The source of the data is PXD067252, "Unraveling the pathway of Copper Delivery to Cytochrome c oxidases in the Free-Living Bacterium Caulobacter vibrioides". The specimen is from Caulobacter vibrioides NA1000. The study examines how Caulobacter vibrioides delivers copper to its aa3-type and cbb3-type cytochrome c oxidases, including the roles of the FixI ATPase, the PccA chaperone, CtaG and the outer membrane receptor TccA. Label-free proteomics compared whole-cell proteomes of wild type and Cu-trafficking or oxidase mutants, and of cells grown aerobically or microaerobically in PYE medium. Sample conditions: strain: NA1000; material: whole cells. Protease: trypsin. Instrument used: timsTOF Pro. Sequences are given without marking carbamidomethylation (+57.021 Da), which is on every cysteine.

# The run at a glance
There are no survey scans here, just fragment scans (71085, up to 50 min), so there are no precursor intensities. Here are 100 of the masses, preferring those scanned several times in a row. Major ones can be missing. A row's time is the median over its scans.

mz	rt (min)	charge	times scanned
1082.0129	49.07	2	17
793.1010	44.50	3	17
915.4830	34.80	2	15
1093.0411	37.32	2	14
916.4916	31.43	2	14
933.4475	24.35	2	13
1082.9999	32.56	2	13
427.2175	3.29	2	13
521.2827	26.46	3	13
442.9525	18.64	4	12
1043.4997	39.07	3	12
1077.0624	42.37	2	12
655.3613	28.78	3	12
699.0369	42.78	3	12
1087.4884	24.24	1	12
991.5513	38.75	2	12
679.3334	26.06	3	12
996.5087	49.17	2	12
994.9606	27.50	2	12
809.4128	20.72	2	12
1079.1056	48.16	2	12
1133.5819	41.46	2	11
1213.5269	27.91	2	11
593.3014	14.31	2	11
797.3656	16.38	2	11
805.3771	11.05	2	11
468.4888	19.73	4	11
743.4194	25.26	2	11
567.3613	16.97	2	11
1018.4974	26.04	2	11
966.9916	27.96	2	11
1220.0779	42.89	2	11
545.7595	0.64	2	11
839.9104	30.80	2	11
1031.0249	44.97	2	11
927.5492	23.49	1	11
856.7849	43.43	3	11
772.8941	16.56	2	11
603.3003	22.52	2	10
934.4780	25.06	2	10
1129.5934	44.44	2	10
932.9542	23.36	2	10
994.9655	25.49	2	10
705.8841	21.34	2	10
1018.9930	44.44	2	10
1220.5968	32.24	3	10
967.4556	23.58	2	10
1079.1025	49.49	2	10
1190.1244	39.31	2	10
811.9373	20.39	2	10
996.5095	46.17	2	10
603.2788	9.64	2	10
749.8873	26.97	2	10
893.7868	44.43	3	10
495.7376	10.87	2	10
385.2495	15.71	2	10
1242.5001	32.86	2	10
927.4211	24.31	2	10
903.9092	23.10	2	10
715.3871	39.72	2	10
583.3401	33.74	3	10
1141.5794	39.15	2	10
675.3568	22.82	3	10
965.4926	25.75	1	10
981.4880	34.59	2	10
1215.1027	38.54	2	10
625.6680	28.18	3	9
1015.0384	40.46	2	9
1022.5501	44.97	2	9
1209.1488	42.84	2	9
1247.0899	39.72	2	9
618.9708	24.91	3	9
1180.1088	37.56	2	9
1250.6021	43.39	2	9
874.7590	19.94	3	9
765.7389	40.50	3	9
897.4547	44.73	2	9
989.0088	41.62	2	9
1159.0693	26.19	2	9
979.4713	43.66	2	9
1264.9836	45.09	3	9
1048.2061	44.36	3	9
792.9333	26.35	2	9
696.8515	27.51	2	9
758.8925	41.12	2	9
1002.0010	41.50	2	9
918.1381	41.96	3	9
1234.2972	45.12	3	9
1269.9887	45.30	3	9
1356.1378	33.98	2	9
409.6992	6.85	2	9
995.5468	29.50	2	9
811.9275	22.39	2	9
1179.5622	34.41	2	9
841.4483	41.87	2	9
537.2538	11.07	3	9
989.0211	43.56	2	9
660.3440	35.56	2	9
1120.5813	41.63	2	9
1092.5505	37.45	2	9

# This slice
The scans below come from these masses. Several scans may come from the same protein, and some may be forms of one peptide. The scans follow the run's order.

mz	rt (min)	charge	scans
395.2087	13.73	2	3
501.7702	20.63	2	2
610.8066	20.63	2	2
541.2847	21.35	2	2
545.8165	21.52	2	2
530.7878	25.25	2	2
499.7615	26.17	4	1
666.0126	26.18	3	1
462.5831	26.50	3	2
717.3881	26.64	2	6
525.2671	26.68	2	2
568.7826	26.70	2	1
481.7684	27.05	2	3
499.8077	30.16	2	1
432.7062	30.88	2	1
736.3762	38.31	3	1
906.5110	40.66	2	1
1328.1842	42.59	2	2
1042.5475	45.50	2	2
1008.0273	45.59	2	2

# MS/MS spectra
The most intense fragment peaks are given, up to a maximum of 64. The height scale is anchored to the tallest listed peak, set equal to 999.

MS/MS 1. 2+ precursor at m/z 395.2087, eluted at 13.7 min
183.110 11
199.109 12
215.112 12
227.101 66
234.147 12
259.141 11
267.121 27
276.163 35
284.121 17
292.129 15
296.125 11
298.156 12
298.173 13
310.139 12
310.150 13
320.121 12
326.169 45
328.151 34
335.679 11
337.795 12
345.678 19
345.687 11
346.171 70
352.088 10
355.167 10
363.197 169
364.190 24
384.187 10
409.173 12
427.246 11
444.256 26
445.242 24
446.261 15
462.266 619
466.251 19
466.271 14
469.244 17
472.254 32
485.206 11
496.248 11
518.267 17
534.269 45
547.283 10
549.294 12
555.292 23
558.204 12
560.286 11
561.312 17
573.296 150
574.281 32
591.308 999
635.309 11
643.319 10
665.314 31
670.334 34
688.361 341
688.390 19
Putative peptide: TPEVSTR (99%)
From: ATP synthase subunit delta (atpH, B8H5I3)
Fragment matches:
199.109  b2
227.101  PE internal
259.141  y2-NH3
276.163  y2
310.139  b3-H2O
326.169  PEV internal
328.151  b3
335.679  y6-H2O^2
346.171  y3-NH3
363.197  y3
444.256  y4-H2O
445.242  y4-NH3
462.266  y4
573.296  y5-H2O
574.281  y5-NH3
591.308  y5
688.361  y6

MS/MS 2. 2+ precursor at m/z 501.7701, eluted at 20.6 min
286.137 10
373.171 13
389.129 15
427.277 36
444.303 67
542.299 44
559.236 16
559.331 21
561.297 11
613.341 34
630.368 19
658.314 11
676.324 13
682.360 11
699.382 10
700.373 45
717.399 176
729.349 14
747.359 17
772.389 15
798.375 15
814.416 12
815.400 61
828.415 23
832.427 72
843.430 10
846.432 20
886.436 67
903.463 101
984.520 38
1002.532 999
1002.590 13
Putative peptide: VADSADLRR (99%)
From: ATP synthase subunit delta (atpH, B8H5I3)
Fragment matches:
286.137  b3
373.171  b4
389.129  DSAD internal
427.277  y3-NH3
444.303  y3
542.299  y4-NH3
559.236  b6
559.331  y4
613.341  y5-NH3
630.368  y5
699.382  y6-H2O
700.373  y6-NH3
717.399  y6
814.416  y7-H2O
815.400  y7-NH3
828.415  b8
832.427  y7
886.436  y8-NH3
903.463  y8
1002.532  prec

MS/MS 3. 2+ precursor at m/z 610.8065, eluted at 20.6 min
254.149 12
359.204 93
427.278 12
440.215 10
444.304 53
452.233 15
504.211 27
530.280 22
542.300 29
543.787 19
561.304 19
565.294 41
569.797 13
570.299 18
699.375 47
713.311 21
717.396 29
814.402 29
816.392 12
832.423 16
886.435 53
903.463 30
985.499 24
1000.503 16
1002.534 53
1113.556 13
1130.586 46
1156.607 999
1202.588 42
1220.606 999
Against scan 2, the neutral mass is about 218.07 Da heavier. Recurring here: that scan's y3, y6, y7 and y8. Moved by the same mass: that scan's b3 to 504.211 (b5 here).
Putative peptide: AM(+15.99)VADSADLRR (99%)
From: ATP synthase subunit delta (atpH, B8H5I3)
Fragment matches:
254.149  b3-CH4SO
359.204  y6^2
427.278  y3-NH3
440.215  b5-CH4SO
444.304  y3
452.233  y8^2
504.211  b5
542.300  y4-NH3
713.311  b8-CH4SO
717.396  y6
814.402  y7-H2O
832.423  y7
886.435  y8-NH3
903.463  y8
985.499  y9-NH3
1002.534  y9
1220.606  prec

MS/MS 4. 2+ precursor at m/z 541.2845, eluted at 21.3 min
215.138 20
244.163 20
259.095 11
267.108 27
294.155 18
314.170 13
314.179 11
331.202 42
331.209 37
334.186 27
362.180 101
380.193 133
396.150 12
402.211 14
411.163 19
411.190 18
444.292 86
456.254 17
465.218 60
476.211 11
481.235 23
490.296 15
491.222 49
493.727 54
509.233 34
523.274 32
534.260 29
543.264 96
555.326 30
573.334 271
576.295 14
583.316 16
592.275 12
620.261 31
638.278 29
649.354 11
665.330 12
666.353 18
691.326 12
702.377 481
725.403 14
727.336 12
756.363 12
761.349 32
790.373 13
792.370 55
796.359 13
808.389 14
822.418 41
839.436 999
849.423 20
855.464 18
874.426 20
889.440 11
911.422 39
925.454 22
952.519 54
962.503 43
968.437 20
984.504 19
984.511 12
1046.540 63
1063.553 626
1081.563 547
Putative peptide: EIHEELGVR (99%)
From: Phosphohydrolase, MutT/nudix family (CCNA_01623, A0A0H3C727)
Fragment matches:
215.138  a2
267.108  HE internal
314.179  y3-NH3
331.209  y3
362.180  b3-H2O
380.193  b3
396.150  HEE internal
444.292  y4
491.222  b4-H2O
509.233  b4
555.326  y5-H2O
573.334  y5
620.261  b5-H2O
638.278  b5
702.377  y6
790.373  b7-H2O
808.389  b7
839.436  y7
889.440  b8-H2O
952.519  y8
1081.563  prec

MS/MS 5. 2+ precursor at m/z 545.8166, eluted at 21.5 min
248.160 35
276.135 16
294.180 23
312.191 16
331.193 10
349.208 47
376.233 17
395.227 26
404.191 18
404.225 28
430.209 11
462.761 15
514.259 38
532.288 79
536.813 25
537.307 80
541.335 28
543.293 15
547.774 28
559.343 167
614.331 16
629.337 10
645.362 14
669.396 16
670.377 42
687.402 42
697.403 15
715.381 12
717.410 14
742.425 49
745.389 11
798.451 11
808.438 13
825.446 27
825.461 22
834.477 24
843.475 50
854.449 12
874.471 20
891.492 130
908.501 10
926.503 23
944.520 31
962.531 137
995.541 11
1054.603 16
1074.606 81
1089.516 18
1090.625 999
Putative peptide: KAGFQPLTTK (99%)
From: ATP synthase subunit delta (atpH, B8H5I3)
Fragment matches:
248.160  y2
276.135  FQ internal
294.180  PLT-H2O internal
312.191  PLT internal
331.193  y3-H2O
349.208  y3
376.233  a4
404.191  AGFQ internal
404.225  b4
430.209  GFQP internal
532.288  b5
536.813  prec-H2O^2
537.307  prec-NH3^2
541.335  y5-H2O
559.343  y5
629.337  b6
669.396  y6-H2O
670.377  y6-NH3
687.402  y6
742.425  b7
825.461  b8-H2O
834.477  y7
843.475  b8
874.471  y8-NH3
891.492  y8
926.503  b9-H2O
944.520  b9
962.531  y9
1090.625  prec

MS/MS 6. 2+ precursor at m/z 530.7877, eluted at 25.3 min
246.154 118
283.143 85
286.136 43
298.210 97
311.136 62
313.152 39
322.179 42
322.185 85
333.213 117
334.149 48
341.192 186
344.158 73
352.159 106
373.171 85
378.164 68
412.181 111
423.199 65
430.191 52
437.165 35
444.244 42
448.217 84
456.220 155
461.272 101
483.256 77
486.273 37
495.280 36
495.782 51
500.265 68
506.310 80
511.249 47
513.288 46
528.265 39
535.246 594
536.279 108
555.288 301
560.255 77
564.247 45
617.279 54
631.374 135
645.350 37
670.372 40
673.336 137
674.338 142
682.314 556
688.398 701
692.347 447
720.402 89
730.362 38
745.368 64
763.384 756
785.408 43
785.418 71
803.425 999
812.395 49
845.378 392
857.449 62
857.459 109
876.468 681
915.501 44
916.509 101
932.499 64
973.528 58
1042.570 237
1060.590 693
Putative peptide: SGLDGVAQSVK (99%)
From: DUF1285 domain-containing protein (CCNA_00411, A0A0H3C596)
Fragment matches:
333.213  y3
373.171  b4
412.181  b5-H2O
430.191  b5
444.244  y4-NH3
461.272  y4
511.249  b6-H2O
631.374  y6
688.398  y7
785.418  y8-H2O
803.425  y8
916.509  y9
973.528  y10
Likely co-fragmented peptide: DVYFSSDAR (2+), giving y2 246.154, b3 378.164, y4 448.217, y5 535.246, y6 682.314, y7 845.378

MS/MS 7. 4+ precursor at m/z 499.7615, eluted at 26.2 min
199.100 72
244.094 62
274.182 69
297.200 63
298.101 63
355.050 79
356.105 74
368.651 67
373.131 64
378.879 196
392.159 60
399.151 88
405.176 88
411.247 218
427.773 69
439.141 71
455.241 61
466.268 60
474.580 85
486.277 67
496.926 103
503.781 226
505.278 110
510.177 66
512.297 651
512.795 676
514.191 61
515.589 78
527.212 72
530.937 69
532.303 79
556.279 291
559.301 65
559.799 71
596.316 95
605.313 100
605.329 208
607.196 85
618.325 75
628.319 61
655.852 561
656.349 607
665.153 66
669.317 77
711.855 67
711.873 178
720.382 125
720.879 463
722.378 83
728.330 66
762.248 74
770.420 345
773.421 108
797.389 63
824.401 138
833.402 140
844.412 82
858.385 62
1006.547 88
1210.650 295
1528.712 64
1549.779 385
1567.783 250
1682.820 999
Putative peptide: VTIDQETGEPRPYVHVR (99%)
From: DUF1285 domain-containing protein (CCNA_00411, A0A0H3C596)
Fragment matches:
244.094  DQ internal
274.182  y2
411.247  y3
503.781  y8-NH3^2
512.297  y8^2
512.795  y8^2+i
596.316  y10-H2O^2
605.329  y10^2
655.852  y11^2
656.349  y5-NH3
669.317  b6-NH3
711.855  y12-NH3^2
720.382  y12^2
770.420  y6
833.402  y14-NH3^2
844.412  b8
1006.547  y8-NH3
1549.779  y13-H2O
1567.783  y13
1682.820  y14

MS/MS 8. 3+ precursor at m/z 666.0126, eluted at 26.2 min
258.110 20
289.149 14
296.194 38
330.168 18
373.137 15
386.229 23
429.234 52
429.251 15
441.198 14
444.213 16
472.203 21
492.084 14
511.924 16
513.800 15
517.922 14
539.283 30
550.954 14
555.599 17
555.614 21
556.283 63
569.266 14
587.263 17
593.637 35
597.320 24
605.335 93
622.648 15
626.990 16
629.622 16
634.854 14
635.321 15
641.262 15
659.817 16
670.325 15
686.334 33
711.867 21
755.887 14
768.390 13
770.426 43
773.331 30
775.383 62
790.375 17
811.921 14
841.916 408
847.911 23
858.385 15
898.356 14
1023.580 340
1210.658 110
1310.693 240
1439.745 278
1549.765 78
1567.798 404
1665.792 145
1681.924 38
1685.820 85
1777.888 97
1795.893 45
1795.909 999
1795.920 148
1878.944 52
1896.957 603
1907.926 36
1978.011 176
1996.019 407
Same neutral mass as scan 7, at another charge and at about the same time. Shared peaks include scan 7's y6, y10^2 and y13.
Putative peptide: VTIDQETGEPRPYVHVR (99%)
From: DUF1285 domain-containing protein (CCNA_00411, A0A0H3C596)
Fragment matches:
258.110  QE internal
296.194  b3-H2O
330.168  TID internal
373.137  DQE internal
429.234  b4
539.283  b5-H2O
605.335  y10^2
686.334  b6
711.867  y12-NH3^2
770.426  y6
841.916  y14^2
1023.580  y8
1310.693  y11
1439.745  y12
1567.798  y13
1665.792  y14-NH3
1777.888  y15-H2O
1795.909  y15
1878.944  y16-H2O
1896.957  y16
1996.019  prec

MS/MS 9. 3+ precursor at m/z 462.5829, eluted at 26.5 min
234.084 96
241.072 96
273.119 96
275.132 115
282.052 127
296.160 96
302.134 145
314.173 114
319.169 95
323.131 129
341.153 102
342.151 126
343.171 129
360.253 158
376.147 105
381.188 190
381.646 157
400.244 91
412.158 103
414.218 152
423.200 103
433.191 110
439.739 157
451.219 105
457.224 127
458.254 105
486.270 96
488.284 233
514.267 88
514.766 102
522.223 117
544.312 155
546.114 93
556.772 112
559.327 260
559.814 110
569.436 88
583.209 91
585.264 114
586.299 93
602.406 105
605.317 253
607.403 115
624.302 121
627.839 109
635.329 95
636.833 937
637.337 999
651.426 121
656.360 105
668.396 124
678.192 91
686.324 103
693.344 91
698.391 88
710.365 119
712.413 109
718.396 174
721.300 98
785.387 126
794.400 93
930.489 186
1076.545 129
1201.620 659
Putative peptide: LADRIEEAELAR (99%)
From: Zinc protease (CCNA_03509, A0A0H3CBS2)
Fragment matches:
296.160  AEL-H2O internal
314.173  AEL internal
343.171  ADR internal
414.218  b7^2
488.284  y4
514.267  DRIE internal
559.327  y5
636.833  y11^2
637.337  y11^2+i
698.391  b6
930.489  y8
1201.620  y10

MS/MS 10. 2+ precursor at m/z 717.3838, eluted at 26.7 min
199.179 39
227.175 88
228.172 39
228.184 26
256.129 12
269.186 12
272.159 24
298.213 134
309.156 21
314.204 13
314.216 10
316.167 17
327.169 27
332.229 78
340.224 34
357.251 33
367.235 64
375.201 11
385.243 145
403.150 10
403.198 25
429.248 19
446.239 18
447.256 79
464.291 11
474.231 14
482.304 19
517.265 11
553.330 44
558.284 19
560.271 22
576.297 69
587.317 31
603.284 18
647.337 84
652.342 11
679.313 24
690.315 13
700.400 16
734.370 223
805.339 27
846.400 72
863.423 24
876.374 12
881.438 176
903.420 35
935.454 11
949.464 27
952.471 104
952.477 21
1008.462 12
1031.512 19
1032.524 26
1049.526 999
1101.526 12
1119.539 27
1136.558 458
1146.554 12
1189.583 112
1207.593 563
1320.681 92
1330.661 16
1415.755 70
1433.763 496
Putative peptide: LIASPAFSAEDKGK (99%)
From: ATP synthase subunit delta (atpH, B8H5I3)
Fragment matches:
199.179  a2
227.175  b2
256.129  ASP internal
272.159  IAS internal
298.213  b3
314.216  y3-H2O
316.167  PAF internal
332.229  y3
357.251  a4
367.235  b4-H2O
385.243  b4
403.198  SPAF internal
429.248  y4-H2O
447.256  y4
464.291  b5-H2O
474.231  PAFSA internal
482.304  b5
553.330  b6
558.284  y5-H2O
560.271  y11-NH3^2
576.297  y5
647.337  y6
700.400  b7
734.370  y7
863.423  y8-H2O
881.438  y8
935.454  y9-NH3
952.471  y9
1031.512  y10-H2O
1049.526  y10
1119.539  y11-NH3
1136.558  y11
1189.583  y12-H2O
1207.593  y12
1320.681  y13
1433.763  prec

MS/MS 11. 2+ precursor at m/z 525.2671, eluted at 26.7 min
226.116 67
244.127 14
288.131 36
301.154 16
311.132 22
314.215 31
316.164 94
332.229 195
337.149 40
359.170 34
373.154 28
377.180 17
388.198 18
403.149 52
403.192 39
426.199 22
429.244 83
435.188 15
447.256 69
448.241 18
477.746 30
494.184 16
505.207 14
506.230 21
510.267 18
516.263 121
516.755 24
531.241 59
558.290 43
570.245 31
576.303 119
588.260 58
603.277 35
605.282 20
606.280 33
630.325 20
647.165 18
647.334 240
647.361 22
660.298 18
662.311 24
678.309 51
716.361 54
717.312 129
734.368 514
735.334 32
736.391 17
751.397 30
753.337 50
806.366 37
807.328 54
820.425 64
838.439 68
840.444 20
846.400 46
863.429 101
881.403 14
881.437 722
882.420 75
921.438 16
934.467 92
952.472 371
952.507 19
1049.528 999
Compared with scan 10, this peptide measures about 384.23 Da lighter. The peaks in common include scan 10's y3, y4, y5, y6, y7, y8 and y9. Moved by the same mass: that scan's b7 to 316.164 (b3 here).
Putative peptide: PAFSAEDKGK (99%)
From: ATP synthase subunit delta (atpH, B8H5I3)
Fragment matches:
244.127  DK internal
316.164  b3
332.229  y3
359.170  y7-NH3^2
377.180  AFSA internal
403.149  SAED internal
403.192  b4
429.244  y4-H2O
435.188  FSAE internal
447.256  y4
516.263  prec-H2O^2
516.755  prec-NH3^2
558.290  y5-H2O
576.303  y5
603.277  b6
647.334  y6
716.361  y7-H2O
734.368  y7
846.400  b8
863.429  y8-H2O
881.437  y8
934.467  y9-H2O
952.472  y9
1049.528  prec

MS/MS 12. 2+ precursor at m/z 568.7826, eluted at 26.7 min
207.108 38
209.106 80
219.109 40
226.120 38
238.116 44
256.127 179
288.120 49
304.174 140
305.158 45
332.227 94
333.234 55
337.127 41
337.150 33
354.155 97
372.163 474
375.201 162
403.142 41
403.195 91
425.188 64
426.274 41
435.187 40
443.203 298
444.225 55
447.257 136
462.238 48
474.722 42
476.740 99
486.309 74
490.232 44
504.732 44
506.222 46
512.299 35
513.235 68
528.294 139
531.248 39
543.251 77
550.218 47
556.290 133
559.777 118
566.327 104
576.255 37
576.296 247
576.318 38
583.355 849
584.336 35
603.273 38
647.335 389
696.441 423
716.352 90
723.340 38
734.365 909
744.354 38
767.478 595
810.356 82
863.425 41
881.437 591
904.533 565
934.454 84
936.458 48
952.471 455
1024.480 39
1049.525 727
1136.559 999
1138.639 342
Relative to scan 11, the neutral mass is about 87.03 Da heavier. Recurring here: that scan's y3, y4, y5, y6, y7, y8 and y9. Moved by the same mass: that scan's b3 to 403.195 (b4 here), b4 to 490.232 (b5 here).
Putative peptide: SPAFSAEDKGK (99%)
From: ATP synthase subunit delta (atpH, B8H5I3)
Fragment matches:
238.116  b3-H2O
256.127  b3
288.120  SAE internal
332.227  y3
375.201  a4
403.142  SAED internal
403.195  b4
435.187  FSAE internal
447.257  y4
476.740  y9^2
490.232  b5
543.251  b6-H2O
559.777  prec-H2O^2
576.296  y5
603.273  PAFSAE internal
647.335  y6
716.352  y7-H2O
734.365  y7
863.425  y8-H2O
881.437  y8
934.454  y9-H2O
952.471  y9
1049.525  y10
1136.559  prec

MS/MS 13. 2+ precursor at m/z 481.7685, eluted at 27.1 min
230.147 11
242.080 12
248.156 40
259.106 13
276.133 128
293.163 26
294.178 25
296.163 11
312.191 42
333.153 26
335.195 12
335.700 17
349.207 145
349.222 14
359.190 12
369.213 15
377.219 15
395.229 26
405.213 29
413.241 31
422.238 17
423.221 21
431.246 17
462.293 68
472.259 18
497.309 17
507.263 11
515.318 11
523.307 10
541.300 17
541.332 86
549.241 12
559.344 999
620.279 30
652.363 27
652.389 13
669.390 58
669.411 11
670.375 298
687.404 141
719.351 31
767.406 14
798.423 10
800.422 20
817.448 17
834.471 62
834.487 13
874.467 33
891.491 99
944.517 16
Against scan 5, this peptide measures about 128.10 Da lighter. Shared peaks include that scan's y3, y5, y6, y7 and y8. Moved by the same mass: that scan's b4 to 276.133 (b3 here).
Putative peptide: AGFQPLTTK (99%)
From: ATP synthase subunit delta (atpH, B8H5I3)
Fragment matches:
230.147  y2-H2O
276.133  b3
294.178  PLT-H2O internal
312.191  PLT internal
333.153  GFQ internal
349.207  y3
413.241  PLTT internal
462.293  y4
541.332  y5-H2O
559.344  y5
669.390  y6-H2O
670.375  y6-NH3
687.404  y6
817.448  y7-NH3
834.471  y7
874.467  y8-NH3
891.491  y8

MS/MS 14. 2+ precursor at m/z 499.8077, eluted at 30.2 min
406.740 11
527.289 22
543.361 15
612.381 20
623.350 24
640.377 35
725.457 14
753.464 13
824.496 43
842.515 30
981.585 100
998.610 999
Putative peptide: RGLEALIAR (90%)
From: DUF1285 domain-containing protein (CCNA_00411, A0A0H3C596)
Fragment matches:
527.289  b5
543.361  y5
612.381  a6
623.350  b6-NH3
640.377  b6
753.464  b7
824.496  b8
842.515  y8
998.610  prec

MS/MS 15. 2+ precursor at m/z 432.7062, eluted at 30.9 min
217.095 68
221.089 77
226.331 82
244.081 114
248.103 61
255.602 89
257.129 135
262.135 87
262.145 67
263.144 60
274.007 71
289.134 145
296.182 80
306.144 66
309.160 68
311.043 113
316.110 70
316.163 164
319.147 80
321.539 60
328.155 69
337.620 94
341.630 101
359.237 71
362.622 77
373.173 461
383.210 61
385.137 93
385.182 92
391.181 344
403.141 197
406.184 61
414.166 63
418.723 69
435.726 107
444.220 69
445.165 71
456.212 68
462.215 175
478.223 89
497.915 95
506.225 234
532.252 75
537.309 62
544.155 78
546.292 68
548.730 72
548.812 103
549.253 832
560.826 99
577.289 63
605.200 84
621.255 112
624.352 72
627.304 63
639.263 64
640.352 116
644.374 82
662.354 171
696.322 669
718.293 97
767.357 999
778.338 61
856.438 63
Compared with scan 11, the neutral mass is about 185.12 Da lighter. The peaks in common include scan 11's b3. Shifted by that mass: scan 11's y4 to 262.135 (y2 here), y5 to 391.181 (y3 here), y6 to 462.215 (y4 here), y7 to 549.253 (y5 here), y8 to 696.322 (y6 here).
Putative peptide: PAFSAEDK (99%)
From: ATP synthase subunit delta (atpH, B8H5I3)
Fragment matches:
262.135  y2
306.144  AFS internal
316.110  AED internal
316.163  b3
373.173  y3-H2O
385.182  b4-H2O
391.181  y3
403.141  SAED internal
462.215  y4
549.253  y5
696.322  y6
718.293  b7
767.357  y7

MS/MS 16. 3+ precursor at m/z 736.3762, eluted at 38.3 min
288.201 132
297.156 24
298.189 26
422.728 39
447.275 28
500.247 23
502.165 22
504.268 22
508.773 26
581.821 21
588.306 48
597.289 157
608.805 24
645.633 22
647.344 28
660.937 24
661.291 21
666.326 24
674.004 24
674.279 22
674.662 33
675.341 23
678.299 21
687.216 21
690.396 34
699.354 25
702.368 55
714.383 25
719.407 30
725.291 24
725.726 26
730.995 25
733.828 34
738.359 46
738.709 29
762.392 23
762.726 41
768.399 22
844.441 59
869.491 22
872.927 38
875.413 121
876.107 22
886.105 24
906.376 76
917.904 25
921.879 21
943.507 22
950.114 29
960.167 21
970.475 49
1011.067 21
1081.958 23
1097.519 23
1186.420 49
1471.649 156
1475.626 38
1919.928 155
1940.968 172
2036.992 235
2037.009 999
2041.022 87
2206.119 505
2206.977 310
Putative peptide: GLPPVHLWNPPHCGEIDIR (90%)
From: DUF1285 domain-containing protein (CCNA_00411, A0A0H3C596)
Fragment matches:
288.201  y2
500.247  y8^2
597.289  y10^2
702.368  y6
738.359  y12-H2O^2
970.475  y16^2
1919.928  b17
2037.009  y17

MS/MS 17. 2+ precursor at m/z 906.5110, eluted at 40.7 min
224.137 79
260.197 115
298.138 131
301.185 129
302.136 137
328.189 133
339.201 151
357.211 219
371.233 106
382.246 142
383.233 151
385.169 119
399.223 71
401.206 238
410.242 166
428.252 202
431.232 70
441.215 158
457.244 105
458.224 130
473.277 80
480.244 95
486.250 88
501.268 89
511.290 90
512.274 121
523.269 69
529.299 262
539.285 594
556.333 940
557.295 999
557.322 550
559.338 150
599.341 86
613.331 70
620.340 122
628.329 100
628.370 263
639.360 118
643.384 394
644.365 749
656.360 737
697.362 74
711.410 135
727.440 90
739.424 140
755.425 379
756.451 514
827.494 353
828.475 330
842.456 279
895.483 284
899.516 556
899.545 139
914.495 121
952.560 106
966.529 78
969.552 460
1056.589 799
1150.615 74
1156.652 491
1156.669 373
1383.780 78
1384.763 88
Putative peptide: GVVTAEVVSAAALSPAQ(+0.98)LK (50%); else something else (50%)
From: ATP synthase subunit delta (atpH, B8H5I3), if the peptide is right
Fragment matches:
260.197  y2
298.138  PAQ(+0.98) internal
302.136  TAE internal
339.201  b4-H2O
357.211  b4
385.169  SPAQ(+0.98) internal
399.223  AEVV internal
410.242  b5-H2O
428.252  b5
529.299  y11^2
539.285  b6-H2O
557.295  b6
557.322  y5
628.370  y13^2
644.365  y6
656.360  b7
739.424  y7-H2O
755.425  b8
828.475  y8
842.456  b9
895.483  b10-H2O
899.516  y9
952.560  y10-H2O
966.529  b11-H2O
1156.652  y12
1384.763  y14

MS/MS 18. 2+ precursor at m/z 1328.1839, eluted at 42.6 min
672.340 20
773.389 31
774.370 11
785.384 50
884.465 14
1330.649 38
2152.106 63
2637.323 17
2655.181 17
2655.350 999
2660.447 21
Putative peptide: AFGDLPATPGVGLAQSAAFVGGPQAEAR (60%); else something else (40%)
From: Zinc protease (CCNA_03509, A0A0H3CBS2), if the peptide is right
Fragment matches:
672.340  b7
773.389  b8
884.465  y9

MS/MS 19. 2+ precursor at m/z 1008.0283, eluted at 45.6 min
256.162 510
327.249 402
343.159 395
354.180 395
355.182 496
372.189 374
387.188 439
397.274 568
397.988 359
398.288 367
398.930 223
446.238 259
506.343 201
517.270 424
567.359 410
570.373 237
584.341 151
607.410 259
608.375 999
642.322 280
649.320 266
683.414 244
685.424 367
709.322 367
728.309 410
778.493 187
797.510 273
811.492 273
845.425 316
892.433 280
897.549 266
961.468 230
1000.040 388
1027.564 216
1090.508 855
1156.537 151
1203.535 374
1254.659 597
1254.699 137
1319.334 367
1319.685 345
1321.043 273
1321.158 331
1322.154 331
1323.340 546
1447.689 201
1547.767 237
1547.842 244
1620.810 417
Putative peptide: LVIAATGAVEEAELMAAAER (90%)
From: Zinc protease (CCNA_03509, A0A0H3CBS2)
Fragment matches:
343.159  AAAE internal
397.274  b4
446.238  y4
517.270  y5
608.375  b7-H2O
778.493  b9-H2O
845.425  y17^2
961.468  y9
1090.508  y10
1254.659  b13
1547.767  y15

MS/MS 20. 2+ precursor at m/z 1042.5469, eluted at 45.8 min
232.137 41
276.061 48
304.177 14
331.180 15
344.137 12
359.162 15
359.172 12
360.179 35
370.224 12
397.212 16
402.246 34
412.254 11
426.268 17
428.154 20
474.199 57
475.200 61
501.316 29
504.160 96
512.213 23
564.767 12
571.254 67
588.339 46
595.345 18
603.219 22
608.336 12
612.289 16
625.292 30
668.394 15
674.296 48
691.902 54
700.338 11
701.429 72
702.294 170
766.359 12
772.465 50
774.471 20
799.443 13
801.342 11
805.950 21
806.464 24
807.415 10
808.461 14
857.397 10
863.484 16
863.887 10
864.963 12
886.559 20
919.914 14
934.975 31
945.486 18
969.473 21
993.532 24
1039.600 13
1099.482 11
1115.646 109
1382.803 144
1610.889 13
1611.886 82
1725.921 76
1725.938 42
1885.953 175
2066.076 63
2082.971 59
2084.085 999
Putative peptide: VVCDPMPGLETLALSVVAGR (99%)
From: Zinc protease (CCNA_03509, A0A0H3CBS2)
Fragment matches:
232.137  y2
331.180  a3
359.172  b3
402.246  y4
474.199  b4
501.316  y5
504.160  CDPM internal
571.254  b5
588.339  y6
674.296  a6
691.902  y14^2
701.429  y7
702.294  b6
772.465  y8
805.950  y16^2
934.975  y18-NH3^2
1115.646  y11
1382.803  y14
1610.889  y16
1725.921  y17
1885.953  y18
2084.085  prec

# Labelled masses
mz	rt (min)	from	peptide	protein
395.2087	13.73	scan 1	TPEVSTR	atpH
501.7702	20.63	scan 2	VADSADLRR	atpH
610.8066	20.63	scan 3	AM(+15.99)VADSADLRR	atpH
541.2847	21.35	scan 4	EIHEELGVR	Phosphohydrolase, MutT/nudix family (A0A0H3C727)
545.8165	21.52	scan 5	KAGFQPLTTK	atpH
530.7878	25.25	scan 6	SGLDGVAQSVK	DUF1285 domain-containing protein (A0A0H3C596)
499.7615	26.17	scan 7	VTIDQETGEPRPYVHVR	DUF1285 domain-containing protein (A0A0H3C596)
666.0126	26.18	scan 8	VTIDQETGEPRPYVHVR	DUF1285 domain-containing protein (A0A0H3C596)
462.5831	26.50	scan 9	LADRIEEAELAR	Zinc protease (A0A0H3CBS2)
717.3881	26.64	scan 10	LIASPAFSAEDKGK	atpH
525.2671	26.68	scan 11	PAFSAEDKGK	atpH
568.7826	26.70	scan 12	SPAFSAEDKGK	atpH
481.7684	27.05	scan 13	AGFQPLTTK	atpH
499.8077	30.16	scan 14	RGLEALIAR	DUF1285 domain-containing protein (A0A0H3C596)
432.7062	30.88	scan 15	PAFSAEDK	atpH
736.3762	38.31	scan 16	GLPPVHLWNPPHCGEIDIR	DUF1285 domain-containing protein (A0A0H3C596)
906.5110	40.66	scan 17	GVVTAEVVSAAALSPAQ(+0.98)LK (only a guess)	atpH, if the peptide is right
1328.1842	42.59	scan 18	AFGDLPATPGVGLAQSAAFVGGPQAEAR (uncertain)	Zinc protease (A0A0H3CBS2), if the peptide is right
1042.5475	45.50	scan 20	VVCDPMPGLETLALSVVAGR	Zinc protease (A0A0H3CBS2)
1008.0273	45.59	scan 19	LVIAATGAVEEAELMAAAER	Zinc protease (A0A0H3CBS2)

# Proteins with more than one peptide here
- Scans 1, 2, 3, 5, 10, 11, 12, 13 and 15: 9 peptides of ATP synthase subunit delta (atpH, B8H5I3). These scans cover residues 40-64, 72-81 and 142-148 of its 184 residues. Scan 17 may belong here too.
- Scans 6, 7, 8, 14 and 16: 4 peptides of DUF1285 domain-containing protein (CCNA_00411, A0A0H3C596). These scans cover residues 8-18, 24-42 and 126-151 of its 187 residues.
- Scans 9, 19 and 20: 3 peptides of Zinc protease (CCNA_03509, A0A0H3CBS2). These scans cover residues 14-33, 185-204 and 323-334 of its 423 residues. Scan 18 may belong here too.